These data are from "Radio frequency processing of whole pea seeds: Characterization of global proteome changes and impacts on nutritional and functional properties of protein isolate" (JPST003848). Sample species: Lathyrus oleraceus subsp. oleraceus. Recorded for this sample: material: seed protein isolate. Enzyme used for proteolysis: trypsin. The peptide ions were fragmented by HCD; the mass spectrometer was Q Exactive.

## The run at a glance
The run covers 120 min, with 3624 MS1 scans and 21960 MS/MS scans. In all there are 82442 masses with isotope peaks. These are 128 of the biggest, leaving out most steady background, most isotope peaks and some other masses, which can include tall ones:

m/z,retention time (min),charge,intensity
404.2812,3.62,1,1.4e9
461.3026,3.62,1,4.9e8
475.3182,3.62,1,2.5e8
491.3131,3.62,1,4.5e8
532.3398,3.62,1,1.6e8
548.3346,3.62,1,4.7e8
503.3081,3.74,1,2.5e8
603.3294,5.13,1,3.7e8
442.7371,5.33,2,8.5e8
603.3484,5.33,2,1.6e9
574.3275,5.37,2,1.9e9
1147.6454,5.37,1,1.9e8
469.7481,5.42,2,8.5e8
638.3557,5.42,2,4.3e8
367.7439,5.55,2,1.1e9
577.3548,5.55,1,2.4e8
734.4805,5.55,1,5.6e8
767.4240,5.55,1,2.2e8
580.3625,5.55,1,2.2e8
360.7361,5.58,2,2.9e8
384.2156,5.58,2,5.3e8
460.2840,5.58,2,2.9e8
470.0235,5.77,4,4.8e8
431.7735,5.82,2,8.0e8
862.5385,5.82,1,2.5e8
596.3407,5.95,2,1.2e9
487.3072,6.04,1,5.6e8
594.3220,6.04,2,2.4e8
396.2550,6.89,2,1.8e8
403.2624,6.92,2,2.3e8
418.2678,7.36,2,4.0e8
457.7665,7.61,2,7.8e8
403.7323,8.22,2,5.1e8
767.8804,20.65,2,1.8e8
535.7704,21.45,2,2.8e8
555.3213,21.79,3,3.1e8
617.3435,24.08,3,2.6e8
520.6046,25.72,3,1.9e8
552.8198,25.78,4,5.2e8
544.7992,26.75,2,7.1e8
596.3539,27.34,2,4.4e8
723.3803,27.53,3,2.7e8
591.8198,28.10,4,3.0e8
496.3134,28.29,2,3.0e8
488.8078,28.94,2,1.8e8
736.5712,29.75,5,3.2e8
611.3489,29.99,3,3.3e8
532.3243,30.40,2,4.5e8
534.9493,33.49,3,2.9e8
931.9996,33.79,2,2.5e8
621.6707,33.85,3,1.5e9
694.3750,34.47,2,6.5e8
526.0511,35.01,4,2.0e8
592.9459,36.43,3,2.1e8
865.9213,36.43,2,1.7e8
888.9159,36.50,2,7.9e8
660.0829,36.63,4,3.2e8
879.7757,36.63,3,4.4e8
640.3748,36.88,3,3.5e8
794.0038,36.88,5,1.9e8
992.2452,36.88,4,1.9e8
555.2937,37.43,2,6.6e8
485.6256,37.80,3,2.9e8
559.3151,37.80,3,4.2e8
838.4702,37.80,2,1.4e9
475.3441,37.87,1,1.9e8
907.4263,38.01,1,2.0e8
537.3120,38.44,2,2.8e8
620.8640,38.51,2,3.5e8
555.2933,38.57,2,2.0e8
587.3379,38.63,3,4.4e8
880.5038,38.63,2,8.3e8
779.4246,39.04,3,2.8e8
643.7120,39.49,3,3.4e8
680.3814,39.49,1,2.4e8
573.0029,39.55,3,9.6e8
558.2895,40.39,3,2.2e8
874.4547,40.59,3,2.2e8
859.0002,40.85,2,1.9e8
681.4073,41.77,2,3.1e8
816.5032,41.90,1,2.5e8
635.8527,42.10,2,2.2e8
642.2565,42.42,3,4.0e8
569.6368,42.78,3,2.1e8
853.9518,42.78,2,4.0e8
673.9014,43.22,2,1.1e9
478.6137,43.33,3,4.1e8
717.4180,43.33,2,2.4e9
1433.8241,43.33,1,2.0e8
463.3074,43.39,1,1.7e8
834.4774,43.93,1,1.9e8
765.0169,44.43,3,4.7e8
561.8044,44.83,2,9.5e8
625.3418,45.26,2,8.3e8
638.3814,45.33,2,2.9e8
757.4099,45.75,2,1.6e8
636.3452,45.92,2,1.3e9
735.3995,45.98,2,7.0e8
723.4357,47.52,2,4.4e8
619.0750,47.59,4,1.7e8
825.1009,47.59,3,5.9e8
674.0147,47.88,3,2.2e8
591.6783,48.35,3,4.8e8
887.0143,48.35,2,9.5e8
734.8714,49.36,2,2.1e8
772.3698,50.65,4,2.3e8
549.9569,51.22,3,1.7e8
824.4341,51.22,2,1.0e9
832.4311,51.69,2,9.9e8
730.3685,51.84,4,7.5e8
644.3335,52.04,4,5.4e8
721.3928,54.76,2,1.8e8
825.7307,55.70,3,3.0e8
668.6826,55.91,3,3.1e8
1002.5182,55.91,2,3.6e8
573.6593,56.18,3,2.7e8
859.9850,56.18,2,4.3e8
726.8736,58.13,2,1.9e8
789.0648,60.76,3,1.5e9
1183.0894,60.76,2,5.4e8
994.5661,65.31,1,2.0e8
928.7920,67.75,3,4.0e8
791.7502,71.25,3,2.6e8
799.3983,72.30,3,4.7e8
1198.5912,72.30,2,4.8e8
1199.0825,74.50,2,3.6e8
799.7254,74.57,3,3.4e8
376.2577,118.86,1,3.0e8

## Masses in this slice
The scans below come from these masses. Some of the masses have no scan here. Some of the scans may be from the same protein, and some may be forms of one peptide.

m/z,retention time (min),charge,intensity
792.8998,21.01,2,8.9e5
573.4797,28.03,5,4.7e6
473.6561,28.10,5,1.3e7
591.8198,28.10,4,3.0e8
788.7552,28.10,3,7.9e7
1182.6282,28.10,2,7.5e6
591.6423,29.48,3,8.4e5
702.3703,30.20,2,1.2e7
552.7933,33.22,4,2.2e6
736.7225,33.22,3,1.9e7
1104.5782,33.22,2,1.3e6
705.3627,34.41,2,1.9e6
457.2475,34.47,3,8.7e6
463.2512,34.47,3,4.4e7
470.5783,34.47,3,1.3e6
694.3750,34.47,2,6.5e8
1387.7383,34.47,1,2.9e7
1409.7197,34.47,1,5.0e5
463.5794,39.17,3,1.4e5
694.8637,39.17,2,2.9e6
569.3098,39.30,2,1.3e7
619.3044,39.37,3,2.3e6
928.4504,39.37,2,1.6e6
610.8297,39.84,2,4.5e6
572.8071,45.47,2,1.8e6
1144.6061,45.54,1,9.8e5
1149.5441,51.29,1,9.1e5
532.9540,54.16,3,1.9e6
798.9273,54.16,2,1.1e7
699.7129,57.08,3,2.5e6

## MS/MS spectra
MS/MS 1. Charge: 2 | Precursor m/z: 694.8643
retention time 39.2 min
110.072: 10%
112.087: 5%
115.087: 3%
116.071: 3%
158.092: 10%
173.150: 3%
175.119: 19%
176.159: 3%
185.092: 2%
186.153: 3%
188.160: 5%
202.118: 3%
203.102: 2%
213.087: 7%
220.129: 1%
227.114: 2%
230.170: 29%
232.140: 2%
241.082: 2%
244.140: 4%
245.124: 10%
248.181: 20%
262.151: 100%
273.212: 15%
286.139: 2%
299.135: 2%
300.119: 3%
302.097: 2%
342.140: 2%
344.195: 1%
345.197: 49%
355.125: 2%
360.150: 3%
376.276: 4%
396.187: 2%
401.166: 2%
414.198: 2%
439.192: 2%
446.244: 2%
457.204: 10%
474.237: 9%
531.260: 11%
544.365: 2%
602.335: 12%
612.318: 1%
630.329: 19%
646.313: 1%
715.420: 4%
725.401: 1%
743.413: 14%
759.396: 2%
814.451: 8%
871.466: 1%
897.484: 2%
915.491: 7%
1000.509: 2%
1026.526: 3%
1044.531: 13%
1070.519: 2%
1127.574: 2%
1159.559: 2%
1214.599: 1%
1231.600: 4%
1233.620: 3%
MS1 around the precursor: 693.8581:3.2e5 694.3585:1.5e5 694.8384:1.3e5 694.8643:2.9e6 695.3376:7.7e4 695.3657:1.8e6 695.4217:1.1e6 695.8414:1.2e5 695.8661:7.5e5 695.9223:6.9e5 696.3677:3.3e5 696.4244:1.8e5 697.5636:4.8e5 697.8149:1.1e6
Assigned peaks: 112.087 R-NH3 immonium, 158.092 y1-NH3, 175.119 y1, 185.092 int. PD-CO, 213.087 int. PD, 230.170 tag ion, 244.140 y2-H2O, 245.124 y2-NH3, 262.151 y2, 286.139 int. EGV, 300.119 int. PDS, 345.197 b1, 360.150 y3-NH3, 401.166 int. TPDS, 446.244 a2, 457.204 y4-NH3, 474.237 b2, 531.260 b3, 602.335 a4, 612.318 b4-H2O, 630.329 b4, 646.313 y6, 715.420 a5, 725.401 b5-H2O, 743.413 b5, 759.396 y7, 814.451 b6, 897.484 b7-H2O, 915.491 b7, 1026.526 y10-H2O, 1044.531 y10, 1127.574 b9, 1214.599 b10
First choice: (+229.16)-N(+0.98)EGVLATPDSR
Certainty: high, 99%
Protein: Cupin type-1 domain-containing protein (KIW84_032049, A0A9D4XTC5)

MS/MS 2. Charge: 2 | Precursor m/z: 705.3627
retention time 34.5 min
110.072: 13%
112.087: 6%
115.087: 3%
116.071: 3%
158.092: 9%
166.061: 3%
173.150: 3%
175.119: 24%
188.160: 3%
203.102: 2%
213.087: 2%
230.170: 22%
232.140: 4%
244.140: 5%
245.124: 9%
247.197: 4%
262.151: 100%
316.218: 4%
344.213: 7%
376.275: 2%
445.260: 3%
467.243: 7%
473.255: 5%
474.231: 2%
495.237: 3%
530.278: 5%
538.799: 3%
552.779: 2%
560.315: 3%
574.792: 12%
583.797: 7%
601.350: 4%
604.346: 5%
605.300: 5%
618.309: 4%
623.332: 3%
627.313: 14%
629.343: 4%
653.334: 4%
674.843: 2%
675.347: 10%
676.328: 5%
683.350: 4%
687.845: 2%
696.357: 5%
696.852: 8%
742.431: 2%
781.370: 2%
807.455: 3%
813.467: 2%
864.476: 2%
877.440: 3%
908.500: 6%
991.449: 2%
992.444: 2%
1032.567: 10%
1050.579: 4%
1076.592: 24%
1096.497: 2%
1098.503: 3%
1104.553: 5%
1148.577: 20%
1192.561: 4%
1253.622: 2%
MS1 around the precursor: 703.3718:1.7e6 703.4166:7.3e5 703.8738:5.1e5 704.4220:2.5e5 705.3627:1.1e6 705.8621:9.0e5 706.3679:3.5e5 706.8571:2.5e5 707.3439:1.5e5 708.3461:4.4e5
Compared with scan 1, this peptide measures about 21.00 Da heavier. Recurring here: that scan's y1 and y2. Shifted by that mass: that scan's b9 to 1148.577.
Assigned peaks: 112.087 R-NH3 immonium, 158.092 y1-NH3, 175.119 y1, 230.170 tag ion, 244.140 y2-H2O, 245.124 y2-NH3, 262.151 y2, 316.218 a1, 344.213 b1, 445.260 a2, 473.255 b2, 530.278 b3, 601.350 a4, 629.343 b4, 696.357 prec-H2O^2+, 696.852 prec-NH3^2+, 742.431 b5, 813.467 b6, 1148.577 b9
First choice: (+229.16)-NEGVLATPDSR plus a sodium ion in place of a proton (+21.982 Da), site not determined
Certainty: fairly high, 90%
Protein: Cupin type-1 domain-containing protein (KIW84_032049, A0A9D4XTC5)

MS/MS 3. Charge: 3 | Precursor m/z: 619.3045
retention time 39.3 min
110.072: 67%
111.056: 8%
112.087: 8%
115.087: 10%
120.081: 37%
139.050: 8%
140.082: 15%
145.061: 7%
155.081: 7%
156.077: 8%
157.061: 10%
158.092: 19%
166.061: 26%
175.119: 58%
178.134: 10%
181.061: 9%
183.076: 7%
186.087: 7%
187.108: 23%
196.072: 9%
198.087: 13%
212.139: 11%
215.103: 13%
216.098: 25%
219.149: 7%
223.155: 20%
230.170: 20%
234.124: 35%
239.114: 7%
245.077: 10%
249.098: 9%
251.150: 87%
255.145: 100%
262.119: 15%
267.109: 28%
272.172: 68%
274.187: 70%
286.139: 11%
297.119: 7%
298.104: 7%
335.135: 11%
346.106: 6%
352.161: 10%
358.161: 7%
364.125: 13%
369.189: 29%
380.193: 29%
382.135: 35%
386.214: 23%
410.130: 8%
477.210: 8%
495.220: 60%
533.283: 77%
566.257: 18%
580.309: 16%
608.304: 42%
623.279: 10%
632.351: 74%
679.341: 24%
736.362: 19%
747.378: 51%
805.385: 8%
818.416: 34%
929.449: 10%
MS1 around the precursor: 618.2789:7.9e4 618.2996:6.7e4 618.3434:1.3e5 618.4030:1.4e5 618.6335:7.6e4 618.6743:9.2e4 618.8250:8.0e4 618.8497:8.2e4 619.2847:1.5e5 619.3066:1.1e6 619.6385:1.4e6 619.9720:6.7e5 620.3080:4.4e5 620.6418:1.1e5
Assigned peaks: 110.072 H immonium, 112.087 R-NH3 immonium, 120.081 F immonium, 145.061 int. GS, 158.092 y1-NH3, 175.119 y1, 187.108 int. DV-CO, 198.087 int. SQ-H2O, 215.103 int. DV, 216.098 int. SQ, 223.155 a2, 234.124 int. FN-CO, 239.114 int. HE-CO, 245.077 int. ED, 249.098 int. HE-H2O, 251.150 b2, 255.145 y2-NH3, 262.119 int. FN, 267.109 int. HE, 272.172 y2, 286.139 int. ADV, 358.161 int. EDL, 364.125 int. HED-H2O, 369.189 y3-NH3, 380.193 b3, 382.135 int. HED, 386.214 y3, 477.210 b4-H2O, 495.220 b4, 533.283 y4, 580.309 a5, 608.304 b5, 632.351 y5, 679.341 b6, 736.362 b7, 747.378 y6, 805.385 b8-H2O, 818.416 y7, 929.449 y8-NH3
First choice: LHEDLAGSSQADVFNPR
Certainty: high, 99%
Protein: Cupin type-1 domain-containing protein (KIW84_032049, A0A9D4XTC5)

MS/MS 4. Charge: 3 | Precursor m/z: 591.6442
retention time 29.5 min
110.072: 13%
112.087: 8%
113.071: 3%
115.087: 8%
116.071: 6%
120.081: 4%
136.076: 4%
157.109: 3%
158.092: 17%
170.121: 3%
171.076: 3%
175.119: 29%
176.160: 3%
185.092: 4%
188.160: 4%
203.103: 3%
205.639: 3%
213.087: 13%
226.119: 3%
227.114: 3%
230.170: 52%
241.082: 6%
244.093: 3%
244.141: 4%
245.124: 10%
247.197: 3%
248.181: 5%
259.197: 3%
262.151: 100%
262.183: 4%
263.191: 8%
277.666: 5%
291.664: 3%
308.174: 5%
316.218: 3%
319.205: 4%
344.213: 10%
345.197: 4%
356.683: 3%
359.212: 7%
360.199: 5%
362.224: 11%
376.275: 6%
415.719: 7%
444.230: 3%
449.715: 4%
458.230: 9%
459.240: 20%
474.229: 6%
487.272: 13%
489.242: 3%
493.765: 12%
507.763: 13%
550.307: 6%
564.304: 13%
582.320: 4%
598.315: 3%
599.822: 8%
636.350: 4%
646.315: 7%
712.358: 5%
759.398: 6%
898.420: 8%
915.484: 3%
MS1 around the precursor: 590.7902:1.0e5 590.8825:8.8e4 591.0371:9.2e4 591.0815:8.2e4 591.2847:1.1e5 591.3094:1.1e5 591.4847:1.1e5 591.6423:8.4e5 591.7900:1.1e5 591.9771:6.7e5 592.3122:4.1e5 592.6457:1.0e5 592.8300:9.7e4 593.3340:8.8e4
Against scan 1, the neutral mass is about 384.20 Da heavier. Recurring here: scan 1's y1, y2, y6 and y7.
Assigned peaks: 112.087 R-NH3 immonium, 157.109 y1-H2O, 158.092 y1-NH3, 175.119 y1, 185.092 int. PD-CO, 213.087 int. PD, 230.170 tag ion, 244.093 int. NE, 244.141 y2-H2O, 245.124 y2-NH3, 262.151 y2, 308.174 b3^2+, 316.218 a1, 344.213 b1, 356.683 b4-NH3^2+, 449.715 b6-NH3^2+, 458.230 b6^2+, 459.240 b2, 474.229 y4, 507.763 b7^2+, 564.304 b8^2+, 598.315 b3-NH3, 599.822 b9^2+, 646.315 y6, 712.358 b4-NH3, 759.398 y7, 898.420 b6-NH3, 915.484 y9
First choice: (+229.16)-NN(+0.98)RNEGVLATPDSR
Certainty: medium, 75%
Alternatives: (+229.16)-N(+0.98)NRNEGVLATPDSR (very low, 25%)
The peaks do not settle the modification site.
Protein: Cupin type-1 domain-containing protein (KIW84_032049, A0A9D4XTC5)

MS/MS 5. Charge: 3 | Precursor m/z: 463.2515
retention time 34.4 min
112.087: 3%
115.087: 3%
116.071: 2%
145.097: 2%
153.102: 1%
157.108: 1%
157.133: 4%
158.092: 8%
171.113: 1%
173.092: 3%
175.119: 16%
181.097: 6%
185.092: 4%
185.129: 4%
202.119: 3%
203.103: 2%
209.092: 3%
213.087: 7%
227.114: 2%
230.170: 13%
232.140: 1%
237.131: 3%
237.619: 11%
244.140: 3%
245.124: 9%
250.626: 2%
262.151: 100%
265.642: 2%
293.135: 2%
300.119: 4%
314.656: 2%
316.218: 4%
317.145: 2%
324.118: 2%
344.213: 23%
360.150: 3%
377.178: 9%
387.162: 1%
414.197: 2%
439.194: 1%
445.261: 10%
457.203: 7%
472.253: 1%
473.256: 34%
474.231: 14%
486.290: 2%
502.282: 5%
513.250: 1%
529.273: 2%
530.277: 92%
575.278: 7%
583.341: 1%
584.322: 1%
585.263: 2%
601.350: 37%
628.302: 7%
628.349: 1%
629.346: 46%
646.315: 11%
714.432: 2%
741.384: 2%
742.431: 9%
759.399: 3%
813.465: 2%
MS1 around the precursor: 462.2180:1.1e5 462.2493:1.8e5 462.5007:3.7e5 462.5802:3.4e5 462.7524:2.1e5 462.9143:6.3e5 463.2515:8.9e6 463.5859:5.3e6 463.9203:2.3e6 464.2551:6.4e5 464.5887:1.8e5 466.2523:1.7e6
Against scan 1, the neutral mass is about 0.98 Da lighter. Recurring here: that scan's y1, y2, y6 and y7. Shifted by that mass: that scan's b1 to 344.213, b2 to 473.256, b3 to 530.277, b4 to 629.346, b5 to 742.431.
Assigned peaks: 112.087 R-NH3 immonium, 145.097 int. AT-CO, 157.108 y1-H2O, 157.133 int. LA-CO, 158.092 y1-NH3, 173.092 int. AT, 175.119 y1, 185.092 int. PD-CO, 185.129 int. LA, 213.087 int. PD, 230.170 tag ion, 237.619 y4^2+, 244.140 y2-H2O, 245.124 y2-NH3, 262.151 y2, 300.119 int. PDS, 314.656 y6-H2O^2+, 316.218 a1, 344.213 b1, 360.150 y3-NH3, 377.178 y3, 445.261 a2, 457.203 y4-NH3, 473.256 b2, 474.231 y4, 502.282 a3, 513.250 b3-NH3, 530.277 b3, 575.278 y5, 601.350 a4, 628.302 y6-H2O, 629.346 b4, 646.315 y6, 714.432 a5, 741.384 y7-H2O, 742.431 b5, 759.399 y7, 813.465 b6
First choice: (+229.16)-NEGVLATPDSR
Certainty: high, 99%
Protein: Cupin type-1 domain-containing protein (KIW84_032049, A0A9D4XTC5)

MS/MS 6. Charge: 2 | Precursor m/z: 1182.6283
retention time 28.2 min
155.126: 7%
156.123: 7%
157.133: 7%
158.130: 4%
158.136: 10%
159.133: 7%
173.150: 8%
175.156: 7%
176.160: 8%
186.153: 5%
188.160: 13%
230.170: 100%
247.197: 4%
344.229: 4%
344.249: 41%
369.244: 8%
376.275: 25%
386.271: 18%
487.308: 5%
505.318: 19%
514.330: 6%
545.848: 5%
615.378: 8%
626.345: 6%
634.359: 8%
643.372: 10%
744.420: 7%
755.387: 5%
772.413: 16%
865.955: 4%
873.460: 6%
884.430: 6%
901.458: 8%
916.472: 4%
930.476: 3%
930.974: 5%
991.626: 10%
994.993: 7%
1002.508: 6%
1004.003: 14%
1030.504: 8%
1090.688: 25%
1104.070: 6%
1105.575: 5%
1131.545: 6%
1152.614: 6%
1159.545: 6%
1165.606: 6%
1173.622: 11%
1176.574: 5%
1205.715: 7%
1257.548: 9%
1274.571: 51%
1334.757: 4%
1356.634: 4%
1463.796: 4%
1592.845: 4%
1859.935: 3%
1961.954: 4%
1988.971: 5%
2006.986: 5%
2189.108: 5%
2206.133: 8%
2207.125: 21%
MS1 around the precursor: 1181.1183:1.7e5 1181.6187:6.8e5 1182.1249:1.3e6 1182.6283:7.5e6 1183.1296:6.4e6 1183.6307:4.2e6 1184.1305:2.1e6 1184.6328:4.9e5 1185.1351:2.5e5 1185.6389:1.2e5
Assigned peaks: 230.170 tag ion, 376.275 y1, 386.271 b1, 487.308 y2-H2O, 505.318 y2, 514.330 b2, 615.378 a3, 626.345 b3-NH3, 634.359 y3, 643.372 b3, 744.420 a4, 755.387 b4-NH3, 772.413 b4, 865.955 b10^2+, 873.460 a5, 884.430 b5-NH3, 901.458 b5, 930.476 b11^2+, 930.974 b11^2+ iso1, 991.626 y4, 994.993 b12^2+, 1002.508 a6, 1030.504 b6, 1090.688 y5, 1131.545 a7, 1159.545 b7, 1173.622 prec-H2O^2+, 1205.715 y6, 1257.548 b8-NH3, 1274.571 b8, 1334.757 y7, 1463.796 y8, 1592.845 y9, 1859.935 b11, 1961.954 y12-NH3, 1988.971 b12
First choice: (+229.16)-RQEEEEEDVK(+229.16)EEK(+229.16)
Certainty: high, 99%
Protein: Cupin type-1 domain-containing protein (KIW84_032049, A0A9D4XTC5)

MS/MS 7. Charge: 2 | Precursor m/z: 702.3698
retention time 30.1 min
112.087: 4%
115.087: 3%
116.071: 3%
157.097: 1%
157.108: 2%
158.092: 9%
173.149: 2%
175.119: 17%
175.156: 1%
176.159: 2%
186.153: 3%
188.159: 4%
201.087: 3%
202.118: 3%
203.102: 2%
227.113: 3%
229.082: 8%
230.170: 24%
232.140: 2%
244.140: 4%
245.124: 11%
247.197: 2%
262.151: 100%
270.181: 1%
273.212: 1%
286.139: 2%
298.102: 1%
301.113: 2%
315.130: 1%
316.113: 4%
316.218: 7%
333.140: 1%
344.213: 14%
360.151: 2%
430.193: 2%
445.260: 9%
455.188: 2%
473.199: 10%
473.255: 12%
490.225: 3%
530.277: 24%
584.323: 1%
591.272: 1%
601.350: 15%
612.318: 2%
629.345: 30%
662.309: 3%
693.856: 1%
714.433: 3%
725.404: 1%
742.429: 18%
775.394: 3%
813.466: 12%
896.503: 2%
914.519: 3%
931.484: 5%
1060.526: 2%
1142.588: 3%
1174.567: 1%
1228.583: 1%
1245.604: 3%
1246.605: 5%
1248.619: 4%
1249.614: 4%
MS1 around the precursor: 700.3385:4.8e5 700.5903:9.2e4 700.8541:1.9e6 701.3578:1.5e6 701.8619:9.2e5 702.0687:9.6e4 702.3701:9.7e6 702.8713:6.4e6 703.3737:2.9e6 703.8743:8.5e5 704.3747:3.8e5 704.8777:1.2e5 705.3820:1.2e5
Relative to scan 5, this peptide measures about 15.99 Da heavier. Shared peaks include that scan's b1, b2, b3, b4, b5, b6, y1 and y2. Shifted by that mass: that scan's y4 to 490.225, y5 to 591.272, y6 to 662.309, y7 to 775.394.
Assigned peaks: 112.087 R-NH3 immonium, 157.097 int. GV, 157.108 y1-H2O, 158.092 y1-NH3, 175.119 y1, 201.087 int. P(+15.99)D-CO, 229.082 int. P(+15.99)D, 230.170 tag ion, 244.140 y2-H2O, 245.124 y2-NH3, 262.151 y2, 270.181 int. GVL, 286.139 int. EGV, 298.102 int. P(+15.99)DS-H2O, 316.113 int. P(+15.99)DS, 316.218 a1, 344.213 b1, 360.151 y3-NH3, 445.260 a2, 473.199 y4-NH3, 473.255 b2, 490.225 y4, 530.277 b3, 591.272 y5, 601.350 a4, 612.318 b4-NH3, 629.345 b4, 662.309 y6, 693.856 prec-NH3^2+, 714.433 a5, 725.404 b5-NH3, 742.429 b5, 775.394 y7, 813.466 b6, 896.503 b7-H2O, 914.519 b7, 931.484 y9, 1060.526 y10, 1142.588 b9
First choice: (+229.16)-NEGVLATP(+15.99)DSR
Certainty: medium, 75%
Protein: Cupin type-1 domain-containing protein (KIW84_032049, A0A9D4XTC5), if the peptide is right

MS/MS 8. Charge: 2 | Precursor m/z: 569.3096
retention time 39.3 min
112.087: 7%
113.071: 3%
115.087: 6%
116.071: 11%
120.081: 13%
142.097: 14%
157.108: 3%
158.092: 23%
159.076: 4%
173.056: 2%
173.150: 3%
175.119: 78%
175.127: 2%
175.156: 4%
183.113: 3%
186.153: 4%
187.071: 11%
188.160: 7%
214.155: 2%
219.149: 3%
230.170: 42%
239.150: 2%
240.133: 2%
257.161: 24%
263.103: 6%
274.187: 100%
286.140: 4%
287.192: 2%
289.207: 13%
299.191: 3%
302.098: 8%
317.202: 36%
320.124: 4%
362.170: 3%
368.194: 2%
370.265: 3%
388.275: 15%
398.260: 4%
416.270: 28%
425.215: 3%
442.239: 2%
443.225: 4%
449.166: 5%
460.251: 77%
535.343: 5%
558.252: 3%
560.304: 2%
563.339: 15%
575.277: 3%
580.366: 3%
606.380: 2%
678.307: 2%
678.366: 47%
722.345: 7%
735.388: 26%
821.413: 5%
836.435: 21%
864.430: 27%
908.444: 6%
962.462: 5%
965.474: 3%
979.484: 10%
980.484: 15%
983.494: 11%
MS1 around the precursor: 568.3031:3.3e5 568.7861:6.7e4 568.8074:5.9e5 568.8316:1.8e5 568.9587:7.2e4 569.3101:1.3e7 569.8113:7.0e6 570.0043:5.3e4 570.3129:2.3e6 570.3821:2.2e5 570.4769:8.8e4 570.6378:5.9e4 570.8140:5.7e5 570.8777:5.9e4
Assigned peaks: 112.087 R-NH3 immonium, 120.081 F immonium, 157.108 y1-H2O, 158.092 y1-NH3, 159.076 int. GE-CO, 173.056 int. N(+0.98)G, 175.119 y1, 187.071 int. GE, 230.170 tag ion, 257.161 y2-NH3, 263.103 int. FN(+0.98), 274.187 y2, 286.140 int. GEV, 289.207 a1, 302.098 int. N(+0.98)GE, 317.202 b1, 320.124 int. FN(+0.98)G, 362.170 int. VFN(+0.98), 388.275 a2, 398.260 b2-H2O, 416.270 b2, 442.239 y4-H2O, 443.225 y4-NH3, 449.166 int. FN(+0.98)GE, 460.251 y4, 535.343 a3, 558.252 y5-NH3, 560.304 prec-H2O^2+, 563.339 b3, 575.277 y5, 678.366 b4, 722.345 y6, 735.388 b5, 821.413 y7, 836.435 a6, 864.430 b6
First choice: (+229.16)-SVFN(+0.98)GEVR
Certainty: high, 99%
Protein: Cupin type-1 domain-containing protein (KIW84_032049, A0A9D4XTC5)

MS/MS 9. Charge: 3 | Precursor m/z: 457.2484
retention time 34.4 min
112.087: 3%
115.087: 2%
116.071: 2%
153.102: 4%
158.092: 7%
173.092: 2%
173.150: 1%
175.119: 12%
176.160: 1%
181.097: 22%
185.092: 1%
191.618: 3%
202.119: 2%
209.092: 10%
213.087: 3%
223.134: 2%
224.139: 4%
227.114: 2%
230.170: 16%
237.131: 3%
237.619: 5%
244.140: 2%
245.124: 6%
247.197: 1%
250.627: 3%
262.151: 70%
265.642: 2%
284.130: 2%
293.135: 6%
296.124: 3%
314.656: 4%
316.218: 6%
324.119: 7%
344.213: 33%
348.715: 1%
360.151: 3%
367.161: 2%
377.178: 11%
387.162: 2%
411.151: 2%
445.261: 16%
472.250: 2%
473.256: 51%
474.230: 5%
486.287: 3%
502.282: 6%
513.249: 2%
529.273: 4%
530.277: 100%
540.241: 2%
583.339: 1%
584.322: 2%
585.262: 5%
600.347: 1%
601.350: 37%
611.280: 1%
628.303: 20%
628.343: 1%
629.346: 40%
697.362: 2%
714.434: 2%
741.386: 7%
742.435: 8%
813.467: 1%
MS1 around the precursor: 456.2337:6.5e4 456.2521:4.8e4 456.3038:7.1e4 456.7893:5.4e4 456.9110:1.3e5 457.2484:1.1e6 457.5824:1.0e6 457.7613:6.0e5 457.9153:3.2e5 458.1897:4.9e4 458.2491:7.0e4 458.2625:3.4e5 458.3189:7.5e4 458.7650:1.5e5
Compared with scan 5, the neutral mass is about 18.01 Da lighter. Shared peaks include scan 5's b4, b5, b6, y1, y2, y3, y4 and y4^2+. Moved by the same mass: that scan's y6 to 628.303, y7 to 741.386.
Assigned peaks: 112.087 R-NH3 immonium, 153.102 int. T(-18.01)P-CO, 158.092 y1-NH3, 175.119 y1, 181.097 int. T(-18.01)P, 185.092 int. PD-CO, 213.087 int. PD, 230.170 tag ion, 237.619 y4^2+, 244.140 y2-H2O, 245.124 y2-NH3, 262.151 y2, 296.124 int. T(-18.01)PD, 314.656 y6^2+, 316.218 a1, 344.213 b1, 360.151 y3-NH3, 367.161 int. AT(-18.01)PD, 377.178 y3, 445.261 a2, 473.256 b2, 474.230 y4, 502.282 a3, 513.249 b3-NH3, 530.277 b3, 540.241 y5-NH3, 601.350 a4, 611.280 y6-NH3, 628.303 y6, 629.346 b4, 714.434 a5, 741.386 y7, 742.435 b5, 813.467 b6
First choice: (+229.16)-NEGVLAT(-18.01)PDSR
Certainty: fairly high, 90%
Protein: Cupin type-1 domain-containing protein (KIW84_032049, A0A9D4XTC5)

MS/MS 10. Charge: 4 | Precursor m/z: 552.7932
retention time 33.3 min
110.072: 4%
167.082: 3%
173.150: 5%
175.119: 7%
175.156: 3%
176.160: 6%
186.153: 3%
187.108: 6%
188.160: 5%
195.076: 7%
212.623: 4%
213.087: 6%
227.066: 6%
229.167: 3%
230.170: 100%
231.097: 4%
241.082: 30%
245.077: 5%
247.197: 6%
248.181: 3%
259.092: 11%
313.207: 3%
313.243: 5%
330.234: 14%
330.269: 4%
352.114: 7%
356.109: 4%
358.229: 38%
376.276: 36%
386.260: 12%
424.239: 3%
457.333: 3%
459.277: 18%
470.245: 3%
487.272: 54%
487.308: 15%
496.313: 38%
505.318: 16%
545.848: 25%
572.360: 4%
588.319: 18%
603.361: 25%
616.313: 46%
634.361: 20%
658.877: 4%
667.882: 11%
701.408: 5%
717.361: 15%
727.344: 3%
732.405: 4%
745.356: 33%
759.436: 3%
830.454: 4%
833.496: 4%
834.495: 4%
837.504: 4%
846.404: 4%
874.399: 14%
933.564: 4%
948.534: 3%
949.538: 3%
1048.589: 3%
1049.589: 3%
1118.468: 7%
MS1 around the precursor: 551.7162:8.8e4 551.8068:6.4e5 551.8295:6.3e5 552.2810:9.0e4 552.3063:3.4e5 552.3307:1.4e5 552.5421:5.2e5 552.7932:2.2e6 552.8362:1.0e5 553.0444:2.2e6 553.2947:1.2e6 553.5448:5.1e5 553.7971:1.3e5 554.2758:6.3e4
Relative to scan 6, this peptide measures about 156.10 Da lighter. Recurring here: that scan's y1, y2 and y3. Moved by the same mass: scan 6's b2 to 358.229 (b1 here), b3 to 487.272 (b2 here), b4 to 616.313 (b3 here), b5 to 745.356 (b4 here), b6 to 874.399 (b5 here).
Assigned peaks: 227.066 int. ED-H2O, 230.170 tag ion, 231.097 int. EE-CO, 241.082 int. EE-H2O, 245.077 int. ED, 259.092 int. EE, 330.234 a1, 358.229 b1, 376.276 y1, 457.333 int. VK(+229.16), 459.277 a2, 470.245 b2-NH3, 487.272 b2, 487.308 y2-H2O, 496.313 y4^2+, 505.318 y2, 545.848 y5^2+, 572.360 int. DVK(+229.16), 588.319 a3, 603.361 y6^2+, 616.313 b3, 634.361 y3, 658.877 y7-H2O^2+, 667.882 y7^2+, 701.408 int. EDVK(+229.16), 717.361 a4, 727.344 b4-H2O, 732.405 y8^2+, 745.356 b4, 846.404 a5, 874.399 b5, 1118.468 b7
First choice: (+229.16)-QEEEEEDVK(+229.16)EEK(+229.16)
Certainty: high, 99%
Protein: Cupin type-1 domain-containing protein (KIW84_032049, A0A9D4XTC5)

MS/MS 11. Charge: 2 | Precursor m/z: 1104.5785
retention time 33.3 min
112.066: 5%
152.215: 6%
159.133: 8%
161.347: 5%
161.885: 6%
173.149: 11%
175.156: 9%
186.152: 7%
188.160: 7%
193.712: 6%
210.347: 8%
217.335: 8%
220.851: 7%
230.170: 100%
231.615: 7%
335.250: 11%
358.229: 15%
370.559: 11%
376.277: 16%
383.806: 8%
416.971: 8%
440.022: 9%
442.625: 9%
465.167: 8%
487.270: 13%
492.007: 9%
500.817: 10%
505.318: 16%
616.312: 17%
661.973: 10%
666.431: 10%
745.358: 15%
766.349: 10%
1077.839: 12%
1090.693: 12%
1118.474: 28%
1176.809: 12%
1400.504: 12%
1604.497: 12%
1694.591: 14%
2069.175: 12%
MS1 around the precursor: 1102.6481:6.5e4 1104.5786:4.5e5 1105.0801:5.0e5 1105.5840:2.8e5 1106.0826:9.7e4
The same neutral mass as scan 10, at another charge and at about the same time. The peaks in common include scan 10's b1, b2, b3, b4, b7, y1 and y2.
Assigned peaks: 230.170 tag ion, 358.229 b1, 376.277 y1, 487.270 b2, 505.318 y2, 616.312 b3, 745.358 b4, 1090.693 y5, 1118.474 b7
First choice: (+229.16)-QEEEEEDVK(+229.16)EEK(+229.16)
Certainty: high, 99%
Protein: Cupin type-1 domain-containing protein (KIW84_032049, A0A9D4XTC5)

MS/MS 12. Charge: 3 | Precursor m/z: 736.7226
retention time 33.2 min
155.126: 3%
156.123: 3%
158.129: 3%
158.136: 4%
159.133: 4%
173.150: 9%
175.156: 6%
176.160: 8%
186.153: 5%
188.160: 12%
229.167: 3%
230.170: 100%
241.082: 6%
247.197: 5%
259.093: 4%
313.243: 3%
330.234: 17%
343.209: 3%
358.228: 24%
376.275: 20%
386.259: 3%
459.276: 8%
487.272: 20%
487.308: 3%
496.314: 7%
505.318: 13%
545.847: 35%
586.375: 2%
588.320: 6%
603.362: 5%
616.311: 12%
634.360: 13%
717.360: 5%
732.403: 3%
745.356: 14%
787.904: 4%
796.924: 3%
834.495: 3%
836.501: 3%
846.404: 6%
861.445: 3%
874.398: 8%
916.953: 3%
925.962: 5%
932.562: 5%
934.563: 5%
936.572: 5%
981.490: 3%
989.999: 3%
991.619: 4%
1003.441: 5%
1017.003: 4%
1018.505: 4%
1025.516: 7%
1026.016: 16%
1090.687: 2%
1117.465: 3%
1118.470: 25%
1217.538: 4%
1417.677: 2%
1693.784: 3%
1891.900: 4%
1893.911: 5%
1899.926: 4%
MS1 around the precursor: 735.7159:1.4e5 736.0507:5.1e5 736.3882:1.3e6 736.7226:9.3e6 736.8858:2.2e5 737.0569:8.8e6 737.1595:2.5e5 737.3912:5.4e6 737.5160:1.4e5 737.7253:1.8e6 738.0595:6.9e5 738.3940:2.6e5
The same neutral mass as scan 10, at another charge and at about the same time. The peaks in common include scan 10's b7, y1, y2, y3, y4^2+, y5^2+, y6^2+ and y8^2+.
Assigned peaks: 230.170 tag ion, 241.082 int. EE-H2O, 259.093 int. EE, 330.234 a1, 358.228 b1, 376.275 y1, 459.276 a2, 487.272 b2, 487.308 y2-H2O, 496.314 y4^2+, 505.318 y2, 545.847 y5^2+, 586.375 int. VK(+229.16)E, 588.320 a3, 603.362 y6^2+, 616.311 b3, 634.360 y3, 717.360 a4, 732.403 y8^2+, 745.356 b4, 787.904 b9^2+, 796.924 y9^2+, 846.404 a5, 861.445 y10^2+, 874.398 b5, 925.962 y11^2+, 991.619 y4, 1003.441 b6, 1090.687 y5, 1118.470 b7, 1217.538 b8
First choice: (+229.16)-QEEEEEDVK(+229.16)EEK(+229.16)
Certainty: high, 99%
Protein: Cupin type-1 domain-containing protein (KIW84_032049, A0A9D4XTC5)

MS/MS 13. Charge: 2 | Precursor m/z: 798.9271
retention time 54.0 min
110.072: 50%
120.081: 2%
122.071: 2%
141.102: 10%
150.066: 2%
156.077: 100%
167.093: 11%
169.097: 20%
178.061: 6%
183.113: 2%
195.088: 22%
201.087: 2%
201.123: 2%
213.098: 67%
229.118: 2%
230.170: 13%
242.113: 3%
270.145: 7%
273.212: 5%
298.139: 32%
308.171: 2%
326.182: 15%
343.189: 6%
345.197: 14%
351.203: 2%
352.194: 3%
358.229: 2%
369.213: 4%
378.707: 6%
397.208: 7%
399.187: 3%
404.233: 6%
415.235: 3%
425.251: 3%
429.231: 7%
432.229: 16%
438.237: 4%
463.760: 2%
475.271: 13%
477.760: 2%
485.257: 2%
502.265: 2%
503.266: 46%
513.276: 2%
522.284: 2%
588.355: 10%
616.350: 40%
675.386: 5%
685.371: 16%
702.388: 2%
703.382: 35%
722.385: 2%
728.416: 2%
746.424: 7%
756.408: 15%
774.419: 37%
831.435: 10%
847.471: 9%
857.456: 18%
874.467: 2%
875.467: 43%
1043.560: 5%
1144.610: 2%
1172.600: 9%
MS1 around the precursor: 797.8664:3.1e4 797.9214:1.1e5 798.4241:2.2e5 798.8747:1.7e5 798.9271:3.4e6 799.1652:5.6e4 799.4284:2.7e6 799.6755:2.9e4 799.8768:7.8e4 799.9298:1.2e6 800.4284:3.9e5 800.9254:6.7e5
Assigned peaks: 110.072 H immonium, 141.102 int. PA-CO, 156.077 y1, 169.097 int. PA, 183.113 int. IS-H2O, 195.088 y2-H2O, 201.087 int. AE, 201.123 int. IS, 213.098 y2, 229.118 int. EV, 230.170 tag ion, 270.145 int. ATP, 298.139 int. PAE, 308.171 y3-H2O, 326.182 y3, 345.197 b1, 397.208 int. PAEV, 399.187 int. TPAE, 404.233 a2, 425.251 y4, 432.229 b2, 475.271 a3, 485.257 b3-H2O, 503.266 b3, 588.355 a4, 616.350 b4, 675.386 a5, 685.371 b5-H2O, 703.382 b5, 722.385 y7, 746.424 a6, 756.408 b6-H2O, 774.419 b6, 847.471 a7, 857.456 b7-H2O, 875.467 b7, 1043.560 b9, 1144.610 a10, 1172.600 b10
First choice: (+229.16)-DSAISATPAEVLGH
Certainty: high, 99%
Protein: Cupin type-1 domain-containing protein (KIW84_032049, A0A9D4XTC5)

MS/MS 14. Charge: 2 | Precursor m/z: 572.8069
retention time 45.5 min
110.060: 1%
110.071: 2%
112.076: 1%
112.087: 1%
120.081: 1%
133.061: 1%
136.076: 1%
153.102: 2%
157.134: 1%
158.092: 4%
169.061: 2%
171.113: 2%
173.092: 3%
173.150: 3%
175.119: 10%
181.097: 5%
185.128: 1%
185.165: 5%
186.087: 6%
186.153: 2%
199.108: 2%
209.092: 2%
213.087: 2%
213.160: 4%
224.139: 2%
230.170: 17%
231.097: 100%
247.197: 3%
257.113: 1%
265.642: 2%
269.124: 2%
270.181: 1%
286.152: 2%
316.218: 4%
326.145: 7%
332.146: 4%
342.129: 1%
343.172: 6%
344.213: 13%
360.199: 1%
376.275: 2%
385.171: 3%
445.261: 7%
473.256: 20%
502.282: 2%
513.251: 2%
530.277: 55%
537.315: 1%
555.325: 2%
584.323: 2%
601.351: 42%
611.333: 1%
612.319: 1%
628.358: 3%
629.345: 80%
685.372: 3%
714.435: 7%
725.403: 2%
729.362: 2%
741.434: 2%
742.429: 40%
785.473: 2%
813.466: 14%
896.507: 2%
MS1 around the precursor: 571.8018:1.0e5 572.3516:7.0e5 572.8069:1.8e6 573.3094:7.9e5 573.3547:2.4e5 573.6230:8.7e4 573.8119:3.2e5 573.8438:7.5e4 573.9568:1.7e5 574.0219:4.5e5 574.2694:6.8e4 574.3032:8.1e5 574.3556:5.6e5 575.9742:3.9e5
Relative to scan 5, this peptide measures about 243.13 Da lighter. Shared peaks include scan 5's b1, b2, b3, b4, b5 and b6. Moved by the same mass: scan 5's y4 to 231.097 (y2 here), y5 to 332.146 (y3 here).
Assigned peaks: 157.134 int. LA-CO, 171.113 int. TP-CO, 173.092 int. AT, 181.097 int. TP-H2O, 185.128 int. LA, 185.165 int. VL-CO, 199.108 int. TP, 213.087 y2-H2O, 213.160 int. VL, 230.170 tag ion, 231.097 y2, 270.181 int. GVL, 316.218 a1, 332.146 y3, 344.213 b1, 385.171 y4-H2O, 445.261 a2, 473.256 b2, 502.282 a3, 513.251 b3-NH3, 530.277 b3, 601.351 a4, 611.333 b4-H2O, 612.319 b4-NH3, 629.345 b4, 714.435 a5, 725.403 b5-NH3, 742.429 b5, 785.473 a6, 813.466 b6, 896.507 b7-H2O
First choice: (+229.16)-NEGVLATPD
Certainty: high, 99%
Protein: Cupin type-1 domain-containing protein (KIW84_032049, A0A9D4XTC5)

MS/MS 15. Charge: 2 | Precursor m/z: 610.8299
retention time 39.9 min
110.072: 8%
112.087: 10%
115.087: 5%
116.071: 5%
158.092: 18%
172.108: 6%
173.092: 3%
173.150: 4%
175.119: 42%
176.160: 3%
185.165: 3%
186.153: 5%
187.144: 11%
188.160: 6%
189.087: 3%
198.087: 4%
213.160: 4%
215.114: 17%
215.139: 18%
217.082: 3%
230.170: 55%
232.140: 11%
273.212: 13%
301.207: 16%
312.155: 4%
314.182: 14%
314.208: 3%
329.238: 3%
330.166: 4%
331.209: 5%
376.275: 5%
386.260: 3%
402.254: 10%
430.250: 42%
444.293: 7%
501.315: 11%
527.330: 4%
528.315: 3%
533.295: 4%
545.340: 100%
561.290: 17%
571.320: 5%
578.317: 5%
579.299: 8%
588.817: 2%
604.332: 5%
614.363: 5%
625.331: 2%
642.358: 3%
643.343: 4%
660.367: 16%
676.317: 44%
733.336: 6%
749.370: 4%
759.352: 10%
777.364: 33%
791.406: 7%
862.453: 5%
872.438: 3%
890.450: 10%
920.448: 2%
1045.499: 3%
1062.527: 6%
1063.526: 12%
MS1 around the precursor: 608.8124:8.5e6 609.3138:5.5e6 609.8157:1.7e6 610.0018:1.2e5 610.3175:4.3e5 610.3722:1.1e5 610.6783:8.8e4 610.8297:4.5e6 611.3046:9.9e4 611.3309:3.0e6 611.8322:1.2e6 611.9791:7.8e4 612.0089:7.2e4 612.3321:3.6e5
Assigned peaks: 112.087 R-NH3 immonium, 158.092 y1-NH3, 175.119 y1, 185.165 int. LV-CO, 187.144 int. TL-CO, 189.087 int. N(+0.98)T-CO, 213.160 int. LV, 215.114 y2-NH3, 215.139 int. TL, 217.082 int. N(+0.98)T, 230.170 tag ion, 232.140 y2, 273.212 a1, 301.207 b1, 312.155 int. N(+0.98)TL-H2O, 314.182 y3-NH3, 314.208 int. TLV, 330.166 int. N(+0.98)TL, 331.209 y3, 402.254 a2, 430.250 b2, 444.293 y4, 527.330 y5-H2O, 528.315 y5-NH3, 533.295 a3, 545.340 y5, 561.290 b3, 642.358 y6-H2O, 643.343 y6-NH3, 660.367 y6, 676.317 b4, 749.370 a5, 759.352 b5-H2O, 777.364 b5, 791.406 y7, 862.453 a6, 872.438 b6-H2O, 890.450 b6, 920.448 y8
First choice: (+229.16)-AEMN(+0.98)TLVGR
Certainty: high, 99%
Protein: Cupin type-1 domain-containing protein (KIW84_032049, A0A9D4XTC5)

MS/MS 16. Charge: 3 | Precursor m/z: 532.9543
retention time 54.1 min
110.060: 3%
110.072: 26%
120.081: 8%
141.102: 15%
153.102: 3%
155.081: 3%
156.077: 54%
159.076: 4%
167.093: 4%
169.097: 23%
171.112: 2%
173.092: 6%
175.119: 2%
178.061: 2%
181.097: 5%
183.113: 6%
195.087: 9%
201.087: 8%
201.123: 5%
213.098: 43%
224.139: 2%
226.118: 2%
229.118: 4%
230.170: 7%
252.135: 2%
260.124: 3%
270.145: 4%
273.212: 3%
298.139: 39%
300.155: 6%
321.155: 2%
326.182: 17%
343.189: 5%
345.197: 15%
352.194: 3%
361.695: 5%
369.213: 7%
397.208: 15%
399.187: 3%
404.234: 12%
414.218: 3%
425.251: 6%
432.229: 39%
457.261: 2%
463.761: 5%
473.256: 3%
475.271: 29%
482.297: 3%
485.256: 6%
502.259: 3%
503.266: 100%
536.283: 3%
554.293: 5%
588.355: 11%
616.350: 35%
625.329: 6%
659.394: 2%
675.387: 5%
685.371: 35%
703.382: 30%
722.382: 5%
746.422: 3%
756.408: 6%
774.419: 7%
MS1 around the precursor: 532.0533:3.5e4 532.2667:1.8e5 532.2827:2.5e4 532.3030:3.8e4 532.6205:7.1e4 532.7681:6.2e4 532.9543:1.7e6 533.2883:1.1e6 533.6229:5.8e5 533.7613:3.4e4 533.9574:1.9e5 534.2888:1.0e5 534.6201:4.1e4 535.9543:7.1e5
The same neutral mass as scan 13, in a different charge state and at about the same time. The peaks in common include that scan's b4, b5, b6, y1, y2, y3, y4 and y7.
Assigned peaks: 110.072 H immonium, 141.102 int. PA-CO, 155.081 int. AT-H2O, 156.077 y1, 159.076 int. SA, 169.097 int. PA, 171.112 int. LG, 173.092 int. AT, 183.113 int. IS-H2O, 195.087 y2-H2O, 201.087 int. AE, 201.123 int. IS, 213.098 y2, 229.118 int. EV, 230.170 tag ion, 252.135 int. ATP-H2O, 260.124 int. SAT, 270.145 int. ATP, 298.139 int. PAE, 300.155 int. AEV, 326.182 y3, 345.197 b1, 361.695 y7^2+, 397.208 int. PAEV, 399.187 int. TPAE, 404.234 a2, 414.218 b2-H2O, 425.251 y4, 432.229 b2, 475.271 a3, 485.256 b3-H2O, 503.266 b3, 536.283 y5-H2O, 554.293 y5, 588.355 a4, 616.350 b4, 625.329 y6, 675.387 a5, 685.371 b5-H2O, 703.382 b5, 722.382 y7, 746.422 a6, 756.408 b6-H2O, 774.419 b6
First choice: (+229.16)-DSAISATPAEVLGH
Certainty: high, 99%
Protein: Cupin type-1 domain-containing protein (KIW84_032049, A0A9D4XTC5)

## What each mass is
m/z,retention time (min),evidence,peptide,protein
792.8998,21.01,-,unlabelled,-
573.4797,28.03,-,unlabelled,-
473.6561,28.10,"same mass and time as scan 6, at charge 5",(+229.16)-RQEEEEEDVK(+229.16)EEK(+229.16),Cupin type-1 domain-containing protein (A0A9D4XTC5)
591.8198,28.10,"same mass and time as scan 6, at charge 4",(+229.16)-RQEEEEEDVK(+229.16)EEK(+229.16),Cupin type-1 domain-containing protein (A0A9D4XTC5)
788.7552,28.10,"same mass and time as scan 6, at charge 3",(+229.16)-RQEEEEEDVK(+229.16)EEK(+229.16),Cupin type-1 domain-containing protein (A0A9D4XTC5)
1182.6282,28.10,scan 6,(+229.16)-RQEEEEEDVK(+229.16)EEK(+229.16),Cupin type-1 domain-containing protein (A0A9D4XTC5)
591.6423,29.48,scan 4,(+229.16)-NN(+0.98)RNEGVLATPDSR (site uncertain),Cupin type-1 domain-containing protein (A0A9D4XTC5)
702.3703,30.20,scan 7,(+229.16)-NEGVLATP(+15.99)DSR (uncertain),"Cupin type-1 domain-containing protein (A0A9D4XTC5), if the peptide is right"
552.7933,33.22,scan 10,(+229.16)-QEEEEEDVK(+229.16)EEK(+229.16),Cupin type-1 domain-containing protein (A0A9D4XTC5)
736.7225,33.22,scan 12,(+229.16)-QEEEEEDVK(+229.16)EEK(+229.16),Cupin type-1 domain-containing protein (A0A9D4XTC5)
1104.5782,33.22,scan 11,(+229.16)-QEEEEEDVK(+229.16)EEK(+229.16),Cupin type-1 domain-containing protein (A0A9D4XTC5)
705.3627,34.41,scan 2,(+229.16)-NEGVLATPDSR with a sodium ion in place of a proton (+21.982 Da) (unlocalised),Cupin type-1 domain-containing protein (A0A9D4XTC5)
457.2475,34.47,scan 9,(+229.16)-NEGVLAT(-18.01)PDSR,Cupin type-1 domain-containing protein (A0A9D4XTC5)
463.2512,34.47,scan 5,(+229.16)-NEGVLATPDSR,Cupin type-1 domain-containing protein (A0A9D4XTC5)
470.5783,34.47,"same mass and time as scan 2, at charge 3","(+229.16)-NEGVLATPDSR and a sodium ion in place of a proton (+21.982 Da), position not fixed by the fragments",Cupin type-1 domain-containing protein (A0A9D4XTC5)
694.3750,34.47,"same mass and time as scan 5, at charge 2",(+229.16)-NEGVLATPDSR,Cupin type-1 domain-containing protein (A0A9D4XTC5)
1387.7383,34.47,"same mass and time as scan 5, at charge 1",(+229.16)-NEGVLATPDSR,Cupin type-1 domain-containing protein (A0A9D4XTC5)
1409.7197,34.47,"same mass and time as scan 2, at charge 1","(+229.16)-NEGVLATPDSR plus a sodium ion in place of a proton (+21.982 Da), site not determined",Cupin type-1 domain-containing protein (A0A9D4XTC5)
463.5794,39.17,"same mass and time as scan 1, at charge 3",(+229.16)-N(+0.98)EGVLATPDSR,Cupin type-1 domain-containing protein (A0A9D4XTC5)
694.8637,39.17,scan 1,(+229.16)-N(+0.98)EGVLATPDSR,Cupin type-1 domain-containing protein (A0A9D4XTC5)
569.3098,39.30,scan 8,(+229.16)-SVFN(+0.98)GEVR,Cupin type-1 domain-containing protein (A0A9D4XTC5)
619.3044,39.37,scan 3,LHEDLAGSSQADVFNPR,Cupin type-1 domain-containing protein (A0A9D4XTC5)
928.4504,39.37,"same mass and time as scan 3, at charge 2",LHEDLAGSSQADVFNPR,Cupin type-1 domain-containing protein (A0A9D4XTC5)
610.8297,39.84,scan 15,(+229.16)-AEMN(+0.98)TLVGR,Cupin type-1 domain-containing protein (A0A9D4XTC5)
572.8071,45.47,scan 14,(+229.16)-NEGVLATPD,Cupin type-1 domain-containing protein (A0A9D4XTC5)
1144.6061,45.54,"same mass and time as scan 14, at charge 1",(+229.16)-NEGVLATPD,Cupin type-1 domain-containing protein (A0A9D4XTC5)
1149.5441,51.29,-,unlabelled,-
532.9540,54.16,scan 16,(+229.16)-DSAISATPAEVLGH,Cupin type-1 domain-containing protein (A0A9D4XTC5)
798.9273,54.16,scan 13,(+229.16)-DSAISATPAEVLGH,Cupin type-1 domain-containing protein (A0A9D4XTC5)
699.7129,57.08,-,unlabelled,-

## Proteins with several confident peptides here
- Scans 1, 2, 3, 4, 5, 6, 8, 9, 10, 11, 12, 13, 14, 15 and 16: 9 peptides of Cupin type-1 domain-containing protein (KIW84_032049, A0A9D4XTC5). These scans cover residues 351-363, 389-405, 468-475, 508-530 and 544-557 of its 566 residues. Scan 7 may belong here too.